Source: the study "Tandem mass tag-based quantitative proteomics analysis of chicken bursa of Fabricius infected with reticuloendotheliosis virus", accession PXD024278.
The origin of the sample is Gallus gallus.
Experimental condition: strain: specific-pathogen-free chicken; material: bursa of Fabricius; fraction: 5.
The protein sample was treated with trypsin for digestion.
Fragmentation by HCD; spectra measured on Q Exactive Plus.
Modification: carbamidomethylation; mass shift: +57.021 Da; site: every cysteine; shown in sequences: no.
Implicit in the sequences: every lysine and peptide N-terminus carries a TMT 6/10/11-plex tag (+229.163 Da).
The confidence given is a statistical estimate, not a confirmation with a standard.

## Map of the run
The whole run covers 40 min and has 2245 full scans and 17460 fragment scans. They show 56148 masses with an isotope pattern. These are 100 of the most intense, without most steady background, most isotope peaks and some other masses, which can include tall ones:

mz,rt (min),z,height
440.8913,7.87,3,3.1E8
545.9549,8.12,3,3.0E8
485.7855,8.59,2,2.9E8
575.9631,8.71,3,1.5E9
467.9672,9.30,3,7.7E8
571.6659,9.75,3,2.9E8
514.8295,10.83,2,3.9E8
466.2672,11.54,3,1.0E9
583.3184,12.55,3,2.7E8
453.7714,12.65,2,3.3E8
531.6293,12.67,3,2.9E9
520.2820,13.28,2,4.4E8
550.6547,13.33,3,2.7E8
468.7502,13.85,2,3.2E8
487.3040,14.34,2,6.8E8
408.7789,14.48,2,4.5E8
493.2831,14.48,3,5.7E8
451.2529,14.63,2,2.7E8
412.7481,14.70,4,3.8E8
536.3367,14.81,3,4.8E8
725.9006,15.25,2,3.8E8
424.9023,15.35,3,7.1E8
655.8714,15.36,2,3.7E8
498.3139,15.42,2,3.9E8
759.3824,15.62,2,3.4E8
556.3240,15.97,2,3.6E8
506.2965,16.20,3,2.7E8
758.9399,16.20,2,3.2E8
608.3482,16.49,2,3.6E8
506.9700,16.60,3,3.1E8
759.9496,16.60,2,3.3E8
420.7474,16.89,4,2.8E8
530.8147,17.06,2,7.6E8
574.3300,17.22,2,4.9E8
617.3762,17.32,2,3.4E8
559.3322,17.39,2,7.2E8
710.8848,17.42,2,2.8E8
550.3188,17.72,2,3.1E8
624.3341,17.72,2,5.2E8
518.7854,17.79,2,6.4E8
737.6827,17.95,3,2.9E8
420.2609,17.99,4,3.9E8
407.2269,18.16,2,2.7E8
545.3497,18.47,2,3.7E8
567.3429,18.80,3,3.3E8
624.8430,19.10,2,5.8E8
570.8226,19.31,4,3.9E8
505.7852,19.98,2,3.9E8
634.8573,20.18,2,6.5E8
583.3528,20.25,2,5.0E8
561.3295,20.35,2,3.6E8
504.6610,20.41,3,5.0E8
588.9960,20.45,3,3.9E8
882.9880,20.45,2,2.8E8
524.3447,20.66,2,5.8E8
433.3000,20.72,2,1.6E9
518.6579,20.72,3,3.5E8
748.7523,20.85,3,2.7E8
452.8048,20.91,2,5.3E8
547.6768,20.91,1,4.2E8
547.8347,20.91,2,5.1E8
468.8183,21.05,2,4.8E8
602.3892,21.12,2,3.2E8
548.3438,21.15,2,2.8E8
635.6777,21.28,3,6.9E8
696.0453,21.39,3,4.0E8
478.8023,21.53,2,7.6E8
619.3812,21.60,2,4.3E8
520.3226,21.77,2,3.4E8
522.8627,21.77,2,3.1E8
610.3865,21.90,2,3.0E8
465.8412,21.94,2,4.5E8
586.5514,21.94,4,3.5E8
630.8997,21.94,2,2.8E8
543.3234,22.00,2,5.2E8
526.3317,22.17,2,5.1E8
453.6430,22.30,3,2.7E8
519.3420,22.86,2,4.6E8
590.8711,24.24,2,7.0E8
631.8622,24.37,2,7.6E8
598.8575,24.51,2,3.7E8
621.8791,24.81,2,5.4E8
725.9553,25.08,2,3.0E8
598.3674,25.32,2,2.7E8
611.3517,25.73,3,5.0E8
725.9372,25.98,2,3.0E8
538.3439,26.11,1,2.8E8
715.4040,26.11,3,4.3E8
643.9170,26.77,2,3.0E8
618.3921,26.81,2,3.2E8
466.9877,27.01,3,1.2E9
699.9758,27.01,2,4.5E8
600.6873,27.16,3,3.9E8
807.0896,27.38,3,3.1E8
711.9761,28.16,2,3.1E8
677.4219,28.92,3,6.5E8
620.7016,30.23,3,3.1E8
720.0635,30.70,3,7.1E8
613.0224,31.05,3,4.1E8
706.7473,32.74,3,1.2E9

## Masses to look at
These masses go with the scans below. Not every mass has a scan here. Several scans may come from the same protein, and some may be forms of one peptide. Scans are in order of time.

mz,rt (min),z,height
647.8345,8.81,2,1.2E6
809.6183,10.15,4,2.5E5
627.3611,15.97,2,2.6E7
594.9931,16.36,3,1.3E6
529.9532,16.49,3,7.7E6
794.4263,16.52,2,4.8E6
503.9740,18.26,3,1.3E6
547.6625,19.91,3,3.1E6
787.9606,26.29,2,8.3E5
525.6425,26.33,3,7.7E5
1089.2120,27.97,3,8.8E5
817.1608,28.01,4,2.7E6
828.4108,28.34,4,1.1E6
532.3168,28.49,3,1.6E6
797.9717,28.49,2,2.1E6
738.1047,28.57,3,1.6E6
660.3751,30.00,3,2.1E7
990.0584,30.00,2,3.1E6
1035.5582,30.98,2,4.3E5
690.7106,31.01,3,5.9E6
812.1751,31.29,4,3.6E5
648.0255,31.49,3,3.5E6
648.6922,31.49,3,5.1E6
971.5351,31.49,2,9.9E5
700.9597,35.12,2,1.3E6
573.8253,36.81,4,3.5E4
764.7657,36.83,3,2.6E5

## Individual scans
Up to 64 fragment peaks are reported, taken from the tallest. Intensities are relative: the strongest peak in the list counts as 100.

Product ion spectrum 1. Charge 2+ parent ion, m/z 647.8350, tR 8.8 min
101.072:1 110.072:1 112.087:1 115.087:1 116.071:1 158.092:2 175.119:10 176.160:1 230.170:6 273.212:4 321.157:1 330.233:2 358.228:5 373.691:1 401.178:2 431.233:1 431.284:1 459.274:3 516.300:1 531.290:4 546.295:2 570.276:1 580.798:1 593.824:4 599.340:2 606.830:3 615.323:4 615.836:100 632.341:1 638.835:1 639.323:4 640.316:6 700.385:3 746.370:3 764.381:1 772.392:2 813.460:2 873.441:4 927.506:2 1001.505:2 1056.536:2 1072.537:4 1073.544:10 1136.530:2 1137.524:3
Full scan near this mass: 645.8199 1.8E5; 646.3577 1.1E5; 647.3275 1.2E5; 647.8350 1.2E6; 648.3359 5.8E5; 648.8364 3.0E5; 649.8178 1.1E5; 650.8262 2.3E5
Annotated peaks:
y(1)	175.119
y(4)	531.290
y(5)	632.341
b(1)	358.228
b(2)	459.274
b(3)	516.300
b(5)	764.381
y(1)-NH3	158.092
y(3)-NH3	401.178
y(7)-CH4SO	772.392
y(8)-CH4SO	873.441
b(4)-CH4SO	599.340
b(5)-CH4SO	700.385
b(5)-H2O	746.370
b(7)-CH4SO	927.506
a(1)	330.233
a(2)	431.284
prec-CH4SO++	615.836
prec-H2O++	638.835
prec-NH3++	639.323
imm(Q)	101.072
imm(R-NH3)	112.087
intact tag	230.170
What it could be:
#1 QTGM[+15.9949]TLNER (99%)
From: UAP56-interacting factor (FYTTD1, Q5ZJ20)

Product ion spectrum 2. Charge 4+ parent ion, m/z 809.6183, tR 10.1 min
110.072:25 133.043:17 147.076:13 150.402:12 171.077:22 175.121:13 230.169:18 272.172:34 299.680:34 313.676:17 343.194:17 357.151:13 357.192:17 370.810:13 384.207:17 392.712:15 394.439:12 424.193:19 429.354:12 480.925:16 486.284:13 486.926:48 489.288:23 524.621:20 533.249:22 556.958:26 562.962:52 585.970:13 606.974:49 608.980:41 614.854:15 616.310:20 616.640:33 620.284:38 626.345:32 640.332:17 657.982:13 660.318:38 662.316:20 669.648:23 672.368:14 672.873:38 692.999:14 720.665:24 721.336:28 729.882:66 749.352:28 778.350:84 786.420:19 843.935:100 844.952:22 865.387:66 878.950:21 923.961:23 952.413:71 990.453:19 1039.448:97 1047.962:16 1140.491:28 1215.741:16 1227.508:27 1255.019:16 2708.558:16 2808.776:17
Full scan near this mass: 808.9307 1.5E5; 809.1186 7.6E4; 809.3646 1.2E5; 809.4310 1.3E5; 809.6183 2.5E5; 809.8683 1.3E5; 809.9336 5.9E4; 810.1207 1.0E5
Annotated peaks:
y(1)	175.121
y(2)	272.172
y(4)	533.249
y(5)	620.284
y(6)	721.336
y(7)	778.350
y(8)	865.387
y(9)	952.413
y(10)	1039.448
y(11)	1140.491
y(12)	1227.508
b(3)	489.288
b(4)	626.345
b(4)++	313.676
b(5)++	357.192
b(6)++	392.712
b(8)++	614.854
b(9)++	672.368
b(10)++	729.882
b(10)+++	486.926
b(11)++	786.420
b(11)+++	524.621
b(12)++	843.935
b(12)+++	562.962
b(13)++	923.961
b(13)+++	616.310
b(14)+++	669.648
y(8)-H2O++	424.193
imm(H)	110.072
imm(C(cam))	133.043
intact tag	230.169
b(13)+++ isotope	616.640
b(9)++ isotope	672.873
What it could be:
#1 TGTHSASKDDLDCCSTSSSGTSCTPR picked at isotope +2 (99%)
From: CDK5 regulatory subunit-associated protein 2 (CDK5RAP2, A0A8V1AGH3)

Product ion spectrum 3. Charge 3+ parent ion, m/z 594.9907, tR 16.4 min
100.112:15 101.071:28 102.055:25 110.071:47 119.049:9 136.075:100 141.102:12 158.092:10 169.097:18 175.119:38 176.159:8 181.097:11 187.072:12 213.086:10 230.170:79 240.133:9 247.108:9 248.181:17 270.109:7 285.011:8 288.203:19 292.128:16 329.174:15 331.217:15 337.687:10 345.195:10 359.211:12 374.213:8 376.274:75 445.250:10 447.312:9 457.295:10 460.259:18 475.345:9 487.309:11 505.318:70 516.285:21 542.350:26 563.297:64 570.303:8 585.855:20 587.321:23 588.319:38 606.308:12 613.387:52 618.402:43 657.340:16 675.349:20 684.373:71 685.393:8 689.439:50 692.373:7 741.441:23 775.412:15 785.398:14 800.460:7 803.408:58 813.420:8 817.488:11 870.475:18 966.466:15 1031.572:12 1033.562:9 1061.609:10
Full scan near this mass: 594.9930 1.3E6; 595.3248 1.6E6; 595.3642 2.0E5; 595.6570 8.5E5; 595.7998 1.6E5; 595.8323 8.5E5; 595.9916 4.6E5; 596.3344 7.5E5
Annotated peaks:
y(1)	376.274
y(2)	505.318
y(3)	618.402
y(4)	689.439
y(5)	817.488
b(1)	359.211
b(2)	460.259
b(3)	588.319
b(4)	675.349
b(5)	803.408
b(6)	966.466
y(2)-H2O	487.309
y(5)-NH3	800.460
b(3)-H2O	570.303
b(4)-H2O	657.340
b(5)-H2O	785.398
a(1)	331.217
a(5)	775.412
imm(Q)	101.071
imm(E)	102.055
imm(Y)	136.075
intact tag	230.170
What it could be:
#1 ETQSQYQALEK (99%)
From: Neurabin-1 (PPP1R9A, A0A8V0XHB1)

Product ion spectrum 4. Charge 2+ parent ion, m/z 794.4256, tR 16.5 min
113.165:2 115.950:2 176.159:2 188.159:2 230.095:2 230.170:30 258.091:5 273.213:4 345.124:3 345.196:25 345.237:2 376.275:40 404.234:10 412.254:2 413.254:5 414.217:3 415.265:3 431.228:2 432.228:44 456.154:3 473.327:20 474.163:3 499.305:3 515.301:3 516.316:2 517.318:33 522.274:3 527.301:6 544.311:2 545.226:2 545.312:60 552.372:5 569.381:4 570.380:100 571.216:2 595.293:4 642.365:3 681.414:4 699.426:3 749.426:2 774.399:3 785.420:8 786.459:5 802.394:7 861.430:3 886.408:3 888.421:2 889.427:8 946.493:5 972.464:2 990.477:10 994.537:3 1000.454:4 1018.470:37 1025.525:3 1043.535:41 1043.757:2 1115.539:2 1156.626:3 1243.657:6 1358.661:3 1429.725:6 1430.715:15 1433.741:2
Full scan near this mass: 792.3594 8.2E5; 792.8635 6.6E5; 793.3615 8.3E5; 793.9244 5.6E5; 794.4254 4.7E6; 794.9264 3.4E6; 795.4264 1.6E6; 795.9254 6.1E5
Annotated peaks:
y(1)	376.275
y(2)	473.327
y(3)	570.380
y(4)	699.426
y(5)	786.459
y(6)	946.493
y(7)	1043.535
y(7)++	522.274
y(8)	1156.626
y(9)	1243.657
b(1)	345.196
b(2)	432.228
b(3)	545.312
b(4)	642.365
b(5)	802.394
b(6)	889.427
b(7)	1018.470
y(3)-H2O	552.372
y(4)-H2O	681.414
y(7)-H2O	1025.525
b(2)-H2O	414.217
b(3)-H2O	527.301
b(7)-H2O	1000.454
a(2)	404.234
a(3)	517.318
a(5)	774.399
a(6)	861.430
a(7)	990.477
prec-H2O++	785.420
int PC-CO	230.095
int PC	258.091
int PCS	345.124
int PCSE	474.163
int PCSEP	571.216
intact tag	230.170
What it could be:
#1 DSLPCSEPPK (99%)
From: PDZ and LIM domain protein 7 (PDLIM7, Q679P3)

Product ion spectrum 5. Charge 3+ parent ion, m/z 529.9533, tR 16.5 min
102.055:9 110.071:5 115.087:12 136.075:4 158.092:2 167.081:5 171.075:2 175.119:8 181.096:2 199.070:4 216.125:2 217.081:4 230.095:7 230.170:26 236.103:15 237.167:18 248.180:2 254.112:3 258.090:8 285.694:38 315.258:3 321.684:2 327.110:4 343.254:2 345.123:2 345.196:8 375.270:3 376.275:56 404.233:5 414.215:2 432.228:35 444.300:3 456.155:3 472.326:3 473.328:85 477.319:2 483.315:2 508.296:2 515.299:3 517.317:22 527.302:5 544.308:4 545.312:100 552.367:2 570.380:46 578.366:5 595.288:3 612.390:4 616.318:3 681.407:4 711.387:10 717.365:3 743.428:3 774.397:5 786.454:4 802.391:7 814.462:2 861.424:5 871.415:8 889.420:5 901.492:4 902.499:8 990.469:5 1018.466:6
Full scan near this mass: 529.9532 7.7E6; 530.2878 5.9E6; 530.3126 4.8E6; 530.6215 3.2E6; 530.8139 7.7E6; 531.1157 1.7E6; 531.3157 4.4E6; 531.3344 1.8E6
Same neutral mass as scan 4, in a different charge state and at about the same time. Shared peaks include scan 4's b(3), b(5), b(6), b(7), y(1), y(2), y(3) and y(5).
Annotated peaks:
y(1)	376.275
y(2)	473.328
y(2)++	237.167
y(3)	570.380
y(3)++	285.694
y(5)	786.454
b(1)	345.196
b(2)	432.228
b(3)	545.312
b(5)	802.391
b(6)	889.420
b(7)	1018.466
y(3)-H2O	552.367
y(4)-H2O	681.407
b(2)-H2O	414.215
b(3)-H2O	527.302
b(6)-H2O	871.415
a(2)	404.233
a(3)	517.317
a(5)	774.397
a(7)	990.469
int SE-H2O	199.070
int SE	217.081
int PC-CO	230.095
int PC	258.090
int PCS-H2O	327.110
int PCS	345.123
imm(E)	102.055
intact tag	230.170
What it could be:
#1 DSLPCSEPPK (99%)
From: PDZ and LIM domain protein 7 (PDLIM7, Q679P3)

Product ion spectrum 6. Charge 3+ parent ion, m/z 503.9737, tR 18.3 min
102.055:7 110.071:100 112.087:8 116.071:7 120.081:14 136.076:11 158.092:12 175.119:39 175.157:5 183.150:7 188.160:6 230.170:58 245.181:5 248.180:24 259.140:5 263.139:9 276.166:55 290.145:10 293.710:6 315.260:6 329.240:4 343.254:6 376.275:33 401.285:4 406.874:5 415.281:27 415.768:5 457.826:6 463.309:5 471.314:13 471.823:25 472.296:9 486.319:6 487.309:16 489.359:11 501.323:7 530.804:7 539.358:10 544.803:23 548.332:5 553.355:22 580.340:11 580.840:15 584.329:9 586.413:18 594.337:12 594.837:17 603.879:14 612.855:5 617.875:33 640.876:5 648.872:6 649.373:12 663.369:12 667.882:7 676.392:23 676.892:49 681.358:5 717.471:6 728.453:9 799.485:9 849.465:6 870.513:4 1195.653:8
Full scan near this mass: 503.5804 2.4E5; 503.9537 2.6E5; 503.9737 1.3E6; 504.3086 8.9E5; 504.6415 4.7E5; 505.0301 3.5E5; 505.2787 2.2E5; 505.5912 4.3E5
Annotated peaks:
y(1)	175.119
y(2)	276.166
y(5)	681.358
y(7)++	584.329
b(1)	343.254
b(3)++	415.281
b(4)++	471.823
b(5)++	553.355
b(6)++	617.875
y(1)-NH3	158.092
y(2)-NH3	259.140
b(4)-NH3++	463.309
a(1)	315.260
imm(E)	102.055
imm(R-NH3)	112.087
imm(Y)	136.076
intact tag	230.170
What it could be:
#1 IKELYETR (98%)
From: RING-type E3 ubiquitin transferase (PIAS4, A0A1D5P2D1)

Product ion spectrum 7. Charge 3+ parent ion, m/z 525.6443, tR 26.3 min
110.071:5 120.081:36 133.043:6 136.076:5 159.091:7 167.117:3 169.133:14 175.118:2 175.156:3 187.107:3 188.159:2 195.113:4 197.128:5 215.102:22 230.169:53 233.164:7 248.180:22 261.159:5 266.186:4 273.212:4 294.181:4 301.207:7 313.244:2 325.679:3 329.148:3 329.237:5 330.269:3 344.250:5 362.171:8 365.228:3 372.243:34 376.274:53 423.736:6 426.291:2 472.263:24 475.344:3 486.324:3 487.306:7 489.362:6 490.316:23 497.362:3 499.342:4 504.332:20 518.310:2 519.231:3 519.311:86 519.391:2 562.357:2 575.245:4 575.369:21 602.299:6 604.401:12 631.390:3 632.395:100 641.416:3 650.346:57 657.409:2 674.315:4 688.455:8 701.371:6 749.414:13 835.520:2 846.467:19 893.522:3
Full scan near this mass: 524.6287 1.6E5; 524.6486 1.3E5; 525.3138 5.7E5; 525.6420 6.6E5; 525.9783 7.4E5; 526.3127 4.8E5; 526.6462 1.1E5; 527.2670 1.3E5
Annotated peaks:
y(1)	376.274
y(2)	490.316
y(3)	650.346
y(3)++	325.679
y(4)	749.414
y(5)	846.467
y(5)++	423.736
y(6)++	472.263
b(1)	301.207
b(2)	372.243
b(3)	519.311
b(4)	632.395
a(1)	273.212
a(2)	344.250
a(4)	604.401
int PP-CO	167.117
int PV-CO	169.133
int PP	195.113
int PV	197.128
int FL-CO	233.164
int FL	261.159
int PPV	294.181
imm(F)	120.081
imm(C(cam))	133.043
intact tag	230.169
What it could be:
#1 AAFLPPVCNK (99%)
From: 3-hydroxyanthranilate 3,4-dioxygenase (HAAO, A0A8V0ZCP1)

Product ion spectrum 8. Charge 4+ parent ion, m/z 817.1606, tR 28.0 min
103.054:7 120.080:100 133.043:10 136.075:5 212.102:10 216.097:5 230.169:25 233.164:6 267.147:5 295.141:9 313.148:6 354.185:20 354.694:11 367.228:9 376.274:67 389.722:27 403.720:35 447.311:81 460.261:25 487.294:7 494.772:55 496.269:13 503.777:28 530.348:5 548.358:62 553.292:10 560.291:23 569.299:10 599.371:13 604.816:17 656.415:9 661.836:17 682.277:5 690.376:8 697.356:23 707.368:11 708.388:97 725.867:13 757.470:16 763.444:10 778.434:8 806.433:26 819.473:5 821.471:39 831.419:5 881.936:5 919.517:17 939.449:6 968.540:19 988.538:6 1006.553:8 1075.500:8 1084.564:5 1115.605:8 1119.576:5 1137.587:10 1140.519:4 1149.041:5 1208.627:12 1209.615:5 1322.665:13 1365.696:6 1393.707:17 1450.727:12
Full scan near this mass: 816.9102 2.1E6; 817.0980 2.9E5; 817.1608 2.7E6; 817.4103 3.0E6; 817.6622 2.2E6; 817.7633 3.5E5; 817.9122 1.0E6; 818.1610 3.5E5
Annotated peaks:
y(1)	376.274
y(2)	447.311
y(3)	548.358
y(4)	708.388
y(4)++	354.694
y(5)	821.471
y(6)	968.540
y(7)	1115.605
b(1)	367.228
b(2)	496.269
b(3)	553.292
b(5)	707.368
b(5)++	354.185
b(6)	806.433
b(6)++	403.720
b(7)	919.517
b(7)++	460.261
b(8)	1006.553
b(8)++	503.777
b(9)	1137.587
b(9)++	569.299
b(10)	1208.627
b(10)++	604.816
b(11)	1322.665
b(11)++	661.836
b(12)	1393.707
b(12)++	697.356
b(13)	1450.727
b(13)++	725.867
b(15)++	831.419
b(16)++	881.936
b(17)++	939.449
b(20)++	1075.500
b(21)++	1149.041
y(3)-H2O	530.348
y(4)-H2O	690.376
b(8)-H2O	988.538
b(8)-H2O++	494.772
b(9)-H2O	1119.576
b(9)-H2O++	560.291
b(21)-NH3++	1140.519
a(6)	778.434
int PN	212.102
int NT	216.097
int FF-CO	267.147
int FF	295.141
int PNT	313.148
imm(F)	120.080
imm(C(cam))	133.043
intact tag	230.169
What it could be:
#1 HEGPGVLSMANAGPNTN[+0.9840]GSQFFICTAK picked at isotope +1 (90%)
From: Peptidyl-prolyl cis-trans isomerase (RCJMB04_1o7, Q5ZMJ0)

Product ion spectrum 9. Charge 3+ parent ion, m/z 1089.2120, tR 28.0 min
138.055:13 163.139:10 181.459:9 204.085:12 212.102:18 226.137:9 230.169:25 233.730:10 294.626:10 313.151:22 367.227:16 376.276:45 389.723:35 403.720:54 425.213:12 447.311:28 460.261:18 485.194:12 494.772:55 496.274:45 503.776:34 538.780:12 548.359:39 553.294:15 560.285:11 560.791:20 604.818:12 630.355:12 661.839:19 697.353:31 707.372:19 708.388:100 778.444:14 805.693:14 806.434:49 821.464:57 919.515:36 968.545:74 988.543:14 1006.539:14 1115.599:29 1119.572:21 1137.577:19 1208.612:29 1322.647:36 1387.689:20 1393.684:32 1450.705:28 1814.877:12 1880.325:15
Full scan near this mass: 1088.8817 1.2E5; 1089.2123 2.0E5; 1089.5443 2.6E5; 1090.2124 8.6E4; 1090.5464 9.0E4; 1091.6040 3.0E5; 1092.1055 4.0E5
Annotated peaks:
y(1)	376.276
y(2)	447.311
y(3)	548.359
y(4)	708.388
y(5)	821.464
y(6)	968.545
y(7)	1115.599
y(14)	1814.877
b(1)	367.227
b(2)	496.274
b(3)	553.294
b(5)	707.372
b(6)	806.434
b(6)++	403.720
b(7)	919.515
b(7)++	460.261
b(8)	1006.539
b(8)++	503.776
b(9)	1137.577
b(10)	1208.612
b(10)++	604.818
b(11)	1322.647
b(11)++	661.839
b(12)	1393.684
b(12)++	697.353
b(13)	1450.705
b(8)-H2O	988.543
b(8)-H2O++	494.772
b(9)-H2O	1119.572
b(9)-H2O++	560.285
int PN	212.102
int PNT	313.151
int PNTN[+0.9840]G	485.194
intact tag	230.169
b(9)-H2O++ isotope	560.791
What it could be:
#1 HEGPGVLSMANAGPNTN[+0.9840]GSQFFICTAK picked at isotope +1 (70%)
#2 HEGPGVLSMANAGPN[+0.9840]TNGSQFFICTAK picked at isotope +1 (15%)
From: Peptidyl-prolyl cis-trans isomerase (RCJMB04_1o7, Q5ZMJ0)

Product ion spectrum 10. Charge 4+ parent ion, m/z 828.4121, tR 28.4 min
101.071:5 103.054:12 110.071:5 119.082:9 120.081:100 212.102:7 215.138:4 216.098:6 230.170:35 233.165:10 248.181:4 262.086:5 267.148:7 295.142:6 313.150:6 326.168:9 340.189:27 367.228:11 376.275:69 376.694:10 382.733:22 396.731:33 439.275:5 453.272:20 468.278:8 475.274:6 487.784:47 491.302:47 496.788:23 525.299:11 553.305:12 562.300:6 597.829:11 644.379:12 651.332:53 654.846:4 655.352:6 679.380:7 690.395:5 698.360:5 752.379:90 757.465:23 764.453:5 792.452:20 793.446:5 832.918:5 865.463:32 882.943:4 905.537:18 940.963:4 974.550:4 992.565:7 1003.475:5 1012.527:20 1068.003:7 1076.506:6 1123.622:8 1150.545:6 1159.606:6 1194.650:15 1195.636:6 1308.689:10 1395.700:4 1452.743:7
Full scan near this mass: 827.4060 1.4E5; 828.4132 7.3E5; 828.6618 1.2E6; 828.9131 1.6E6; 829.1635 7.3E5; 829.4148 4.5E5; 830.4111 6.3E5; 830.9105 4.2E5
Annotated peaks:
y(1)	376.275
y(2)	491.302
y(3)	651.332
y(3)++	326.168
y(4)	752.379
y(4)++	376.694
y(5)	865.463
y(6)	1012.527
y(7)	1159.606
b(1)	367.228
b(2)	468.278
b(3)	525.299
b(5)	679.380
b(5)++	340.189
b(6)	792.452
b(6)++	396.731
b(7)	905.537
b(7)++	453.272
b(8)	992.565
b(8)++	496.788
b(9)	1123.622
b(9)++	562.300
b(10)	1194.650
b(10)++	597.829
b(11)	1308.689
b(11)++	654.846
b(12)	1395.700
b(12)++	698.360
b(13)	1452.743
b(16)++	882.943
b(20)++	1076.506
b(8)-H2O	974.550
b(8)-H2O++	487.784
b(9)-H2O++	553.305
b(19)-H2O++	1003.475
b(20)-NH3++	1068.003
int PN	212.102
int IT	215.138
int NT	216.098
int TC	262.086
int FF-CO	267.148
int FF	295.142
int PNT	313.150
imm(Q)	101.071
imm(H)	110.071
imm(F)	120.081
intact tag	230.170
b(11)++ isotope	655.352
What it could be:
#1 HTGPGLLSMANSGPNTN[+0.9840]GSQFFITCDK (75%)
#2 HTGPGLLSMANSGPN[+0.9840]TNGSQFFITCDK (10%)
From: Peptidyl-prolyl cis-trans isomerase E (PPIE, A0A8V0Z3A2)

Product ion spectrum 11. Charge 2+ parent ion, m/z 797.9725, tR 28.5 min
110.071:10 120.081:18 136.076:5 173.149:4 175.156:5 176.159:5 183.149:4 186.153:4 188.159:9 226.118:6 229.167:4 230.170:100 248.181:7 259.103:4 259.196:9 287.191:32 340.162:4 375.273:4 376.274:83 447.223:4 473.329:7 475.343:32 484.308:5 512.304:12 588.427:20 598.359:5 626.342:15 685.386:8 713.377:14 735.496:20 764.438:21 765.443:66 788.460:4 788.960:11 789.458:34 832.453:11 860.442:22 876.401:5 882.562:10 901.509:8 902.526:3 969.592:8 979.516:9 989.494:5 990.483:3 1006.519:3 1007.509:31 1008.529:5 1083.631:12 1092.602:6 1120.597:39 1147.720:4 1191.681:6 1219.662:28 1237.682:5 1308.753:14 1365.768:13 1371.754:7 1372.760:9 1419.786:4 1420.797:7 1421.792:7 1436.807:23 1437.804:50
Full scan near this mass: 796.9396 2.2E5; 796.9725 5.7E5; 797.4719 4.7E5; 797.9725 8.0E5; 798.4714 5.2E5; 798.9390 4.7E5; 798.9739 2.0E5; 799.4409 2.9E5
Annotated peaks:
y(1)	376.274
y(2)	475.343
y(3)	588.427
y(4)	735.496
y(5)	882.562
y(6)	969.592
y(7)	1083.631
y(9)	1308.753
b(1)	287.191
b(3)	512.304
b(4)	626.342
b(5)	713.377
b(6)	860.442
b(7)	1007.509
b(8)	1120.597
b(9)	1219.662
b(7)-H2O	989.494
b(7)-NH3	990.483
a(1)	259.196
a(3)	484.308
a(5)	685.386
a(6)	832.453
a(7)	979.516
a(8)	1092.602
prec-H2O++	788.960
prec-NH3++	789.458
int PQ	226.118
int PQN	340.162
imm(F)	120.081
intact tag	230.170
What it could be:
#1 GPQNSFFLVK (99%)
From: Transcriptional enhancer factor TEF-5 (TEAD3, A0A1D5P2U0)

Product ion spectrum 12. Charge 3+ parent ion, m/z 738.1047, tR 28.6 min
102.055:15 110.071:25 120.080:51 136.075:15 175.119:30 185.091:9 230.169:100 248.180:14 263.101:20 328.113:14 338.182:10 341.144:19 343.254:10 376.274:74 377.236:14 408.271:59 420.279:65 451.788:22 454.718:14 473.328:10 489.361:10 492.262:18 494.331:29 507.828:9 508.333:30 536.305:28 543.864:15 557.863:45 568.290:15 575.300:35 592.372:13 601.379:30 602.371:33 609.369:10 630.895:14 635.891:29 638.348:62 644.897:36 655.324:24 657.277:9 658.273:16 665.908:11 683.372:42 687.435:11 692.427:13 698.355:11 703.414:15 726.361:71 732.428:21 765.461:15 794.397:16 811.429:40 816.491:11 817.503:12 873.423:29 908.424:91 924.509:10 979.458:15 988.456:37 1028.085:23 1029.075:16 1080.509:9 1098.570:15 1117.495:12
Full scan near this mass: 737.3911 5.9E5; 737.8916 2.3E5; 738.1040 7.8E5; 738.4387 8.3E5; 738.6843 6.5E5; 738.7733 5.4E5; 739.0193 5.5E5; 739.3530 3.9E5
Annotated peaks:
y(1)	376.274
y(2)	536.305
y(3)	683.372
y(4)	811.429
y(5)	924.509
y(7)	1098.570
b(1)	343.254
b(3)++	408.271
b(4)++	451.788
b(5)++	508.333
b(6)++	557.863
b(7)++	601.379
b(8)++	644.897
b(10)++	765.461
y(4)-NH3	794.397
b(7)-H2O++	592.372
b(8)-H2O++	635.891
b(9)-H2O++	692.427
prec-NH3+++	732.428
imm(F)	120.080
intact tag	230.169
What it could be:
#1 LKDSLVSSLQFCK (99%)
From: Cleavage and polyadenylation specificity factor subunit 2 (CPSF2, F1NMN0)

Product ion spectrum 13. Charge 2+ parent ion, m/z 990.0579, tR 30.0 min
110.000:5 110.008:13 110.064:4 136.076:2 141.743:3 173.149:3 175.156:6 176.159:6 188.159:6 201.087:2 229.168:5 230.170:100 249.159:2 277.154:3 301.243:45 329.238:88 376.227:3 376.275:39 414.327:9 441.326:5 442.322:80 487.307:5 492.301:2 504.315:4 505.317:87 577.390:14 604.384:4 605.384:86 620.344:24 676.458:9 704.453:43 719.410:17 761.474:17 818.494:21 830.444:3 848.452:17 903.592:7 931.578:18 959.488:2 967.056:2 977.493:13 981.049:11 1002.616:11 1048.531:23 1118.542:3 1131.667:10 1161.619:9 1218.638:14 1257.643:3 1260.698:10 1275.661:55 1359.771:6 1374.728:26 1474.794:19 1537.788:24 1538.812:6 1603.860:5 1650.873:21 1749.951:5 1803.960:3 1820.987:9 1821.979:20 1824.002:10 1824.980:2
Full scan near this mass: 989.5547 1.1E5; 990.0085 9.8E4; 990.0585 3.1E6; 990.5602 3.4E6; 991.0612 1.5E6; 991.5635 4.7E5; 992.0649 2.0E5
Annotated peaks:
y(1)	376.275
y(2)	505.317
y(3)	620.344
y(4)	719.410
y(5)	848.452
y(6)	977.493
y(7)	1048.531
y(8)	1161.619
y(9)	1218.638
y(10)	1275.661
y(11)	1374.728
y(12)	1537.788
y(13)	1650.873
b(1)	329.238
b(2)	442.322
b(3)	605.384
b(4)	704.453
b(5)	761.474
b(6)	818.494
b(7)	931.578
b(8)	1002.616
b(9)	1131.667
b(10)	1260.698
b(11)	1359.771
b(12)	1474.794
y(2)-H2O	487.307
y(5)-H2O	830.444
y(6)-H2O	959.488
y(10)-H2O	1257.643
a(1)	301.243
a(2)	414.327
a(3)	577.390
a(4)	676.458
prec-H2O++	981.049
int AE	201.087
int LY-CO	249.159
int LY	277.154
imm(Y)	136.076
intact tag	230.170
What it could be:
#1 VLYVGGLAEEVDEK (99%)
From: Peptidyl-prolyl cis-trans isomerase E (PPIE, A0A8V0Z3A2)

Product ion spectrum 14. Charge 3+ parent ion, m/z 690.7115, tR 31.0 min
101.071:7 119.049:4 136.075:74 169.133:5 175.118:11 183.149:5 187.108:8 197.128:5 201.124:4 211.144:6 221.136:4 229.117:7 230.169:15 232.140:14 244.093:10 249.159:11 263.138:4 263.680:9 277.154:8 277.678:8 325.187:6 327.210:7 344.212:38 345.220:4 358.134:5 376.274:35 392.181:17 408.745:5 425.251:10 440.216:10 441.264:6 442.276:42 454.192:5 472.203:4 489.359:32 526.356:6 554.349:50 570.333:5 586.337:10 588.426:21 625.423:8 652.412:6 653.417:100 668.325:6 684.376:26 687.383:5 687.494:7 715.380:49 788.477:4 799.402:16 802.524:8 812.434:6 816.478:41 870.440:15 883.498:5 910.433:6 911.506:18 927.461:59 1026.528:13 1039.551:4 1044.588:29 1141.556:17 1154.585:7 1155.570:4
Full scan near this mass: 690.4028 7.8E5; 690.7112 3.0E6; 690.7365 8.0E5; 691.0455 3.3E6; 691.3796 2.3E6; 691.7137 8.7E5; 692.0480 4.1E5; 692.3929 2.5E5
Annotated peaks:
y(1)	175.118
y(2)	232.140
y(3)	345.220
y(4)	442.276
y(5)	570.333
y(6)	684.376
y(7)	799.402
y(8)	870.440
y(9)	927.461
y(10)	1026.528
y(11)	1141.556
b(1)	344.212
b(2)	441.264
b(3)	554.349
b(4)	653.417
b(5)	816.478
b(7)	1044.588
y(3)-H2O	327.210
y(4)-NH3	425.251
y(5)-NH3++	277.154
y(9)-NH3	910.433
a(3)	526.356
a(4)	625.423
int PL-CO	183.149
int LD-CO	201.124
int PL	211.144
int LD	229.117
int GAD	244.093
int VY	263.138
int DNQ	358.134
int YLD	392.181
imm(Q)	101.071
imm(Y)	136.075
intact tag	230.169
What it could be:
#1 NPLVYLDVGADNQPLGR (99%)
From: Peptidyl-prolyl cis-trans isomerase (RCJMB04_1o7, Q5ZMJ0)

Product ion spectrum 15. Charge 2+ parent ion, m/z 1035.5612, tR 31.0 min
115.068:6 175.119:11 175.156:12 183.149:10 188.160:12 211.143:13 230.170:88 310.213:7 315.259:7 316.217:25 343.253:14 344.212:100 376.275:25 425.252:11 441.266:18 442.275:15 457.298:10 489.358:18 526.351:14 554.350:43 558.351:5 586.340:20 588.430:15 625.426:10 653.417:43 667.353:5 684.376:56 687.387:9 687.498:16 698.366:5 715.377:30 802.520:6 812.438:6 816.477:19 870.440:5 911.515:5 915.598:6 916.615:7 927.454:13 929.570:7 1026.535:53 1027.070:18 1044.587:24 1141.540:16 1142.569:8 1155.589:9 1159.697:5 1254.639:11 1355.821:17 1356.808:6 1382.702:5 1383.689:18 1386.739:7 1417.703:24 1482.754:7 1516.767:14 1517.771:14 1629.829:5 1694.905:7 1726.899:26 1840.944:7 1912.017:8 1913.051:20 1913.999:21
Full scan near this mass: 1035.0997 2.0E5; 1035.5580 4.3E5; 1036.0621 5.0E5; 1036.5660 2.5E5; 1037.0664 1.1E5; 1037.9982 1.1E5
The same neutral mass as scan 14, in a different charge state and at about the same time. Shared peaks include scan 14's b(5), b(7), y(1), y(4), y(6), y(8), y(9) and y(10).
Annotated peaks:
y(1)	175.119
y(4)	442.275
y(6)	684.376
y(8)	870.440
y(9)	927.454
y(10)	1026.535
y(12)	1254.639
y(13)	1417.703
y(14)	1516.767
y(16)	1726.899
b(1)	344.212
b(2)	441.266
b(3)	554.350
b(4)	653.417
b(5)	816.477
b(6)	929.570
b(7)	1044.587
b(11)	1386.739
y(4)-NH3	425.252
y(6)-NH3	667.353
a(1)	316.217
a(3)	526.351
int PL-CO	183.149
int PL	211.143
int PLV	310.213
intact tag	230.170
y(14) isotope	1517.771
What it could be:
#1 NPLVYLDVGADNQPLGR (99%)
From: Peptidyl-prolyl cis-trans isomerase (RCJMB04_1o7, Q5ZMJ0)

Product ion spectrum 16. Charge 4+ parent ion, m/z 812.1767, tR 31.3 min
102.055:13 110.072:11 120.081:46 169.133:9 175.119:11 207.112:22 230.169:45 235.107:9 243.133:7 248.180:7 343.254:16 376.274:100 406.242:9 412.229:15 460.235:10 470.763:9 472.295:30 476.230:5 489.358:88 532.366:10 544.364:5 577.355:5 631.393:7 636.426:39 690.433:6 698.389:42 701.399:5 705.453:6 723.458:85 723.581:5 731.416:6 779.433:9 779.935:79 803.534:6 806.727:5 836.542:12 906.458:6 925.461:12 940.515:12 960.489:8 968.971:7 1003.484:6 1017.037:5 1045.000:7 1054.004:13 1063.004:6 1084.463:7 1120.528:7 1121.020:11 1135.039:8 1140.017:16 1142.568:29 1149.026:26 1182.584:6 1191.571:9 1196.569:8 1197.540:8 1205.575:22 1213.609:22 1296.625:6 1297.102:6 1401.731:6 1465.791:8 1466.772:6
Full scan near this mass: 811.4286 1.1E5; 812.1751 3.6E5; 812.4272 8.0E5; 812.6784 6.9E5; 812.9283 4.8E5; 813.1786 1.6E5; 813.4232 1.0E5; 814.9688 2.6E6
Annotated peaks:
y(1)	376.274
y(2)	489.358
y(3)	636.426
y(4)	723.458
y(5)	836.542
y(17)++	1017.037
b(1)	343.254
b(2)	472.295
b(4)	698.389
b(6)	940.515
b(8)	1142.568
b(9)	1213.609
b(16)++	968.971
b(18)++	1063.004
b(19)++	1120.528
b(20)++	1149.026
b(21)++	1205.575
y(4)-H2O	705.453
b(17)-H2O++	1003.484
b(18)-H2O++	1054.004
b(20)-H2O++	1140.017
b(21)-H2O++	1196.569
b(23)-H2O++	1296.625
int SF-CO	207.112
int SF	235.107
int EL	243.133
imm(E)	102.055
imm(H)	110.072
imm(F)	120.081
intact tag	230.169
b(19)++ isotope	1121.020
What it could be:
#1 IEPELESDAPVTSHDSSTN[+0.9840]GLISFIK (95%)
From: Glucose-6-phosphate isomerase (GPI, A0A8V0XXA9)

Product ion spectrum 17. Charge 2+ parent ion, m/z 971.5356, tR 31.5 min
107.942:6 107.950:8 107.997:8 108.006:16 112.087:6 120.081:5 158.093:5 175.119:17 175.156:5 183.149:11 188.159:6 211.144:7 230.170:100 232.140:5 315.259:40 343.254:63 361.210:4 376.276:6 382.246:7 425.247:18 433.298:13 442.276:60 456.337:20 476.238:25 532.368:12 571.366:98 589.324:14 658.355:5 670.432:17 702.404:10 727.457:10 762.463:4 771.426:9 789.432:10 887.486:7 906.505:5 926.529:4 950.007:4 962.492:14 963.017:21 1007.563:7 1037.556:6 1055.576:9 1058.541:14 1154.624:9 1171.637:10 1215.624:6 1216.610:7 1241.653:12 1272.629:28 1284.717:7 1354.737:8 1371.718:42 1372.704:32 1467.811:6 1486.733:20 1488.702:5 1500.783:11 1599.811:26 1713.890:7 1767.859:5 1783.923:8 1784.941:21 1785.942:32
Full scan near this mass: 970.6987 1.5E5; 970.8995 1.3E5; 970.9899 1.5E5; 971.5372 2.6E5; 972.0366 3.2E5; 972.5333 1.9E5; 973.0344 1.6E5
Annotated peaks:
y(1)	175.119
y(2)	232.140
y(4)	442.276
y(6)	658.355
y(7)	771.426
y(11)	1055.576
y(12)	1215.624
y(13)	1272.629
y(14)	1371.718
y(15)	1486.733
y(16)	1599.811
b(1)	343.254
b(2)	456.337
b(3)	571.366
b(4)	670.432
b(5)	727.457
b(6)	887.486
b(9)	1058.541
b(10)	1171.637
b(11)	1284.717
b(13)	1500.783
y(1)-NH3	158.093
y(4)-NH3	425.247
y(11)-H2O	1037.556
a(1)	315.259
prec-NH3++	963.017
int PL-CO	183.149
int PL	211.144
imm(R-NH3)	112.087
intact tag	230.170
What it could be:
#1 ILDVGCGGGLLSEPLGR (99%)
From: Ubiquinone biosynthesis O-methyltransferase, mitochondrial (COQ3, A0A8V0XNX8)

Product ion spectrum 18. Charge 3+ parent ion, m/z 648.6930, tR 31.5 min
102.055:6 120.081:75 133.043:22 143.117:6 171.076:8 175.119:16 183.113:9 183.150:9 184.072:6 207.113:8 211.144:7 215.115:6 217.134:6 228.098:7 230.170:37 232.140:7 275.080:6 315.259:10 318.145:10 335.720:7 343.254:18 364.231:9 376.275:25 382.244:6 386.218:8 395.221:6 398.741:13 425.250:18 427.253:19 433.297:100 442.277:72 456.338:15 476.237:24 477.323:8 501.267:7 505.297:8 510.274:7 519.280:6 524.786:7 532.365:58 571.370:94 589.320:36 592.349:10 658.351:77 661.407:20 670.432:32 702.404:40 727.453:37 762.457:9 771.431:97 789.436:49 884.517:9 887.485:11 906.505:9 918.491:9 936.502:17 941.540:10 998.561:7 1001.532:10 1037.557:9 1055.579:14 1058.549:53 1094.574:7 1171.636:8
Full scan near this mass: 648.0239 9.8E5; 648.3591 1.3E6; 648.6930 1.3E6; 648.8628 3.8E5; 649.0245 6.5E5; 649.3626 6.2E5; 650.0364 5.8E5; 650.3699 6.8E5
Annotated peaks:
y(1)	175.119
y(2)	232.140
y(4)	442.277
y(6)	658.351
y(7)	771.431
y(7)++	386.218
y(8)	884.517
y(9)	941.540
y(10)	998.561
y(11)	1055.579
b(1)	343.254
b(2)	456.338
b(3)	571.370
b(4)	670.432
b(5)	727.453
b(6)	887.485
b(8)	1001.532
b(9)	1058.549
b(10)	1171.636
y(2)-NH3	215.115
y(4)-NH3	425.250
a(1)	315.259
int PL-CO	183.150
int PL	211.144
int GCG	275.080
imm(E)	102.055
imm(C(cam))	133.043
intact tag	230.170
What it could be:
#1 ILDVGCGGGLLSEPLGR picked at isotope +2 (99%)
From: Ubiquinone biosynthesis O-methyltransferase, mitochondrial (COQ3, A0A8V0XNX8)

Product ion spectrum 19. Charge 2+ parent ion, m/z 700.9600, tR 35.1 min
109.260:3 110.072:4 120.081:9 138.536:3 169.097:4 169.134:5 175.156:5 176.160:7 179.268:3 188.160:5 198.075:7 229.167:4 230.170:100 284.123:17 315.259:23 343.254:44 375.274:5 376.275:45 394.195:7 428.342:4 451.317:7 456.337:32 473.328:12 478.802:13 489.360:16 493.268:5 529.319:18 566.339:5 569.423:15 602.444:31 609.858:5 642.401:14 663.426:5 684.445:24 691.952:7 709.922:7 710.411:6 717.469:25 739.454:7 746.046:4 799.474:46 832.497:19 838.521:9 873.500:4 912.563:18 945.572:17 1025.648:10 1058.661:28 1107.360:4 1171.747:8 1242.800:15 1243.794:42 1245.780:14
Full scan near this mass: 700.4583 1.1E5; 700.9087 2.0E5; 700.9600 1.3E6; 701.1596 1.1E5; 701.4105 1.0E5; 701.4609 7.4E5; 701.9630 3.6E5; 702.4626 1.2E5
Annotated peaks:
y(1)	376.275
y(2)	489.360
y(3)	602.444
y(4)	717.469
y(5)	832.497
y(6)	945.572
y(7)	1058.661
b(1)	343.254
b(2)	456.337
b(3)	569.423
b(4)	684.445
b(5)	799.474
b(6)	912.563
b(7)	1025.648
a(1)	315.259
a(2)	428.342
prec-H2O++	691.952
intact tag	230.170
What it could be:
#1 ILLDDLLK (99%)
From: non-specific serine/threonine protein kinase (LRRK2, A0A8V0Y3D1)

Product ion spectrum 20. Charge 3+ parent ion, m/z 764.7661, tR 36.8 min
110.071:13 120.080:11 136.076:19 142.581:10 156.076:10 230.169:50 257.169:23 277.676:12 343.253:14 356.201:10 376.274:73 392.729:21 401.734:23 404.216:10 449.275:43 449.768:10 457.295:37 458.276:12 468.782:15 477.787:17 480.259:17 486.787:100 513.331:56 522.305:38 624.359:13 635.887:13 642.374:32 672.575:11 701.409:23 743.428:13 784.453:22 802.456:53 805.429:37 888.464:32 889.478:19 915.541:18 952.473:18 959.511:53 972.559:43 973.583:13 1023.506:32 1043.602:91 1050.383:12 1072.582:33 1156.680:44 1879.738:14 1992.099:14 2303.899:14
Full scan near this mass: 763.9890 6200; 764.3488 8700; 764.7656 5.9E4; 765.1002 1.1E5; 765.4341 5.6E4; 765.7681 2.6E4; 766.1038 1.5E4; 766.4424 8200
Annotated peaks:
y(1)	376.274
y(2)	513.331
y(2)++	257.169
y(3)	642.374
y(4)	805.429
y(5)	952.473
y(6)	1023.506
b(1)	343.253
b(2)	457.295
b(4)	701.409
b(5)	802.456
b(6)	915.541
b(7)	972.559
b(8)	1043.602
b(9)	1156.680
y(3)-H2O	624.359
y(6)-CH4SO	959.511
b(5)-H2O	784.453
prec-CH4SO+++	743.428
imm(H)	110.071
imm(F)	120.080
imm(Y)	136.076
intact tag	230.169
What it could be:
#1 LNPFTLGAIIAM[+15.9949]YEHK (99%)
From: Glucose-6-phosphate isomerase (GPI, A0A8V0XXA9)

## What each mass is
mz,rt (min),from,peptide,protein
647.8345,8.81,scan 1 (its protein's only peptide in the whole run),QTGM[+15.9949]TLNER,FYTTD1 (rests on one peptide)
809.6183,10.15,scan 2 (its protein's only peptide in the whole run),TGTHSASKDDLDCCSTSSSGTSCTPR picked at isotope +2,CDK5RAP2 (rests on one peptide)
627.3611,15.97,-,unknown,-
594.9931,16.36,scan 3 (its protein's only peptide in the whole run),ETQSQYQALEK,PPP1R9A (rests on one peptide)
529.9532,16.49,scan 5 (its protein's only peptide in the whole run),DSLPCSEPPK,PDLIM7 (rests on one peptide)
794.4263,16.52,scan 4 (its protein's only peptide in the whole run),DSLPCSEPPK,PDLIM7 (rests on one peptide)
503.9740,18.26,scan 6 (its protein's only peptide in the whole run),IKELYETR,PIAS4 (rests on one peptide)
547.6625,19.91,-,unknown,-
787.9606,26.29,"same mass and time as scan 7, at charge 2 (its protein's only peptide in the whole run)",AAFLPPVCNK,HAAO (rests on one peptide)
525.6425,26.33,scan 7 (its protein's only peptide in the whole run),AAFLPPVCNK,HAAO (rests on one peptide)
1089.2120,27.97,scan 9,HEGPGVLSMANAGPNTN[+0.9840]GSQFFICTAK picked at isotope +1 (uncertain),Peptidyl-prolyl cis-trans isomerase (Q5ZMJ0)
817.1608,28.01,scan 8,HEGPGVLSMANAGPNTN[+0.9840]GSQFFICTAK picked at isotope +1,Peptidyl-prolyl cis-trans isomerase (Q5ZMJ0)
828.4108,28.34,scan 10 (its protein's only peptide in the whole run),HTGPGLLSMANSGPNTN[+0.9840]GSQFFITCDK (uncertain),PPIE (rests on one peptide)
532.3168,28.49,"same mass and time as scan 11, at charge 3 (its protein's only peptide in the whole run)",GPQNSFFLVK,TEAD3 (rests on one peptide)
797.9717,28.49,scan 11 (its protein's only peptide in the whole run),GPQNSFFLVK,TEAD3 (rests on one peptide)
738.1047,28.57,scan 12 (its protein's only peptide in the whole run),LKDSLVSSLQFCK,CPSF2 (rests on one peptide)
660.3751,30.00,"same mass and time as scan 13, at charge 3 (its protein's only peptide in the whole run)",VLYVGGLAEEVDEK,PPIE (rests on one peptide)
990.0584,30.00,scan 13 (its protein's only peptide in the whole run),VLYVGGLAEEVDEK,PPIE (rests on one peptide)
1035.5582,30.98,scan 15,NPLVYLDVGADNQPLGR,Peptidyl-prolyl cis-trans isomerase (Q5ZMJ0)
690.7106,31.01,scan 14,NPLVYLDVGADNQPLGR,Peptidyl-prolyl cis-trans isomerase (Q5ZMJ0)
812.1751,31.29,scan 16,IEPELESDAPVTSHDSSTN[+0.9840]GLISFIK,GPI
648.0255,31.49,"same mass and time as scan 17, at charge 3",ILDVGCGGGLLSEPLGR,COQ3
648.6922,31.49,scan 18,ILDVGCGGGLLSEPLGR picked at isotope +2,COQ3
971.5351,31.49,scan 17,ILDVGCGGGLLSEPLGR,COQ3
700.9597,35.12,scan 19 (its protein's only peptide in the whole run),ILLDDLLK,LRRK2 (rests on one peptide)
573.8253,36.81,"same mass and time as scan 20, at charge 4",LNPFTLGAIIAM[+15.9949]YEHK,GPI
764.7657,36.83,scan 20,LNPFTLGAIIAM[+15.9949]YEHK,GPI

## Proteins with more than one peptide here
- Scans 8, 9, 14 and 15: 2 peptides of Peptidyl-prolyl cis-trans isomerase (RCJMB04_1o7, Q5ZMJ0). These scans cover residues 42-58 and 131-157 of its 204 residues.
- Scans 10 and 13: 2 peptides of Peptidyl-prolyl cis-trans isomerase E (PPIE, A0A8V0Z3A2). These scans cover residues 7-20 and 228-254 of its 301 residues.
- Scans 16 and 20: 2 peptides of Glucose-6-phosphate isomerase (GPI, A0A8V0XXA9). These scans cover residues 484-499 and 527-552 of its 556 residues.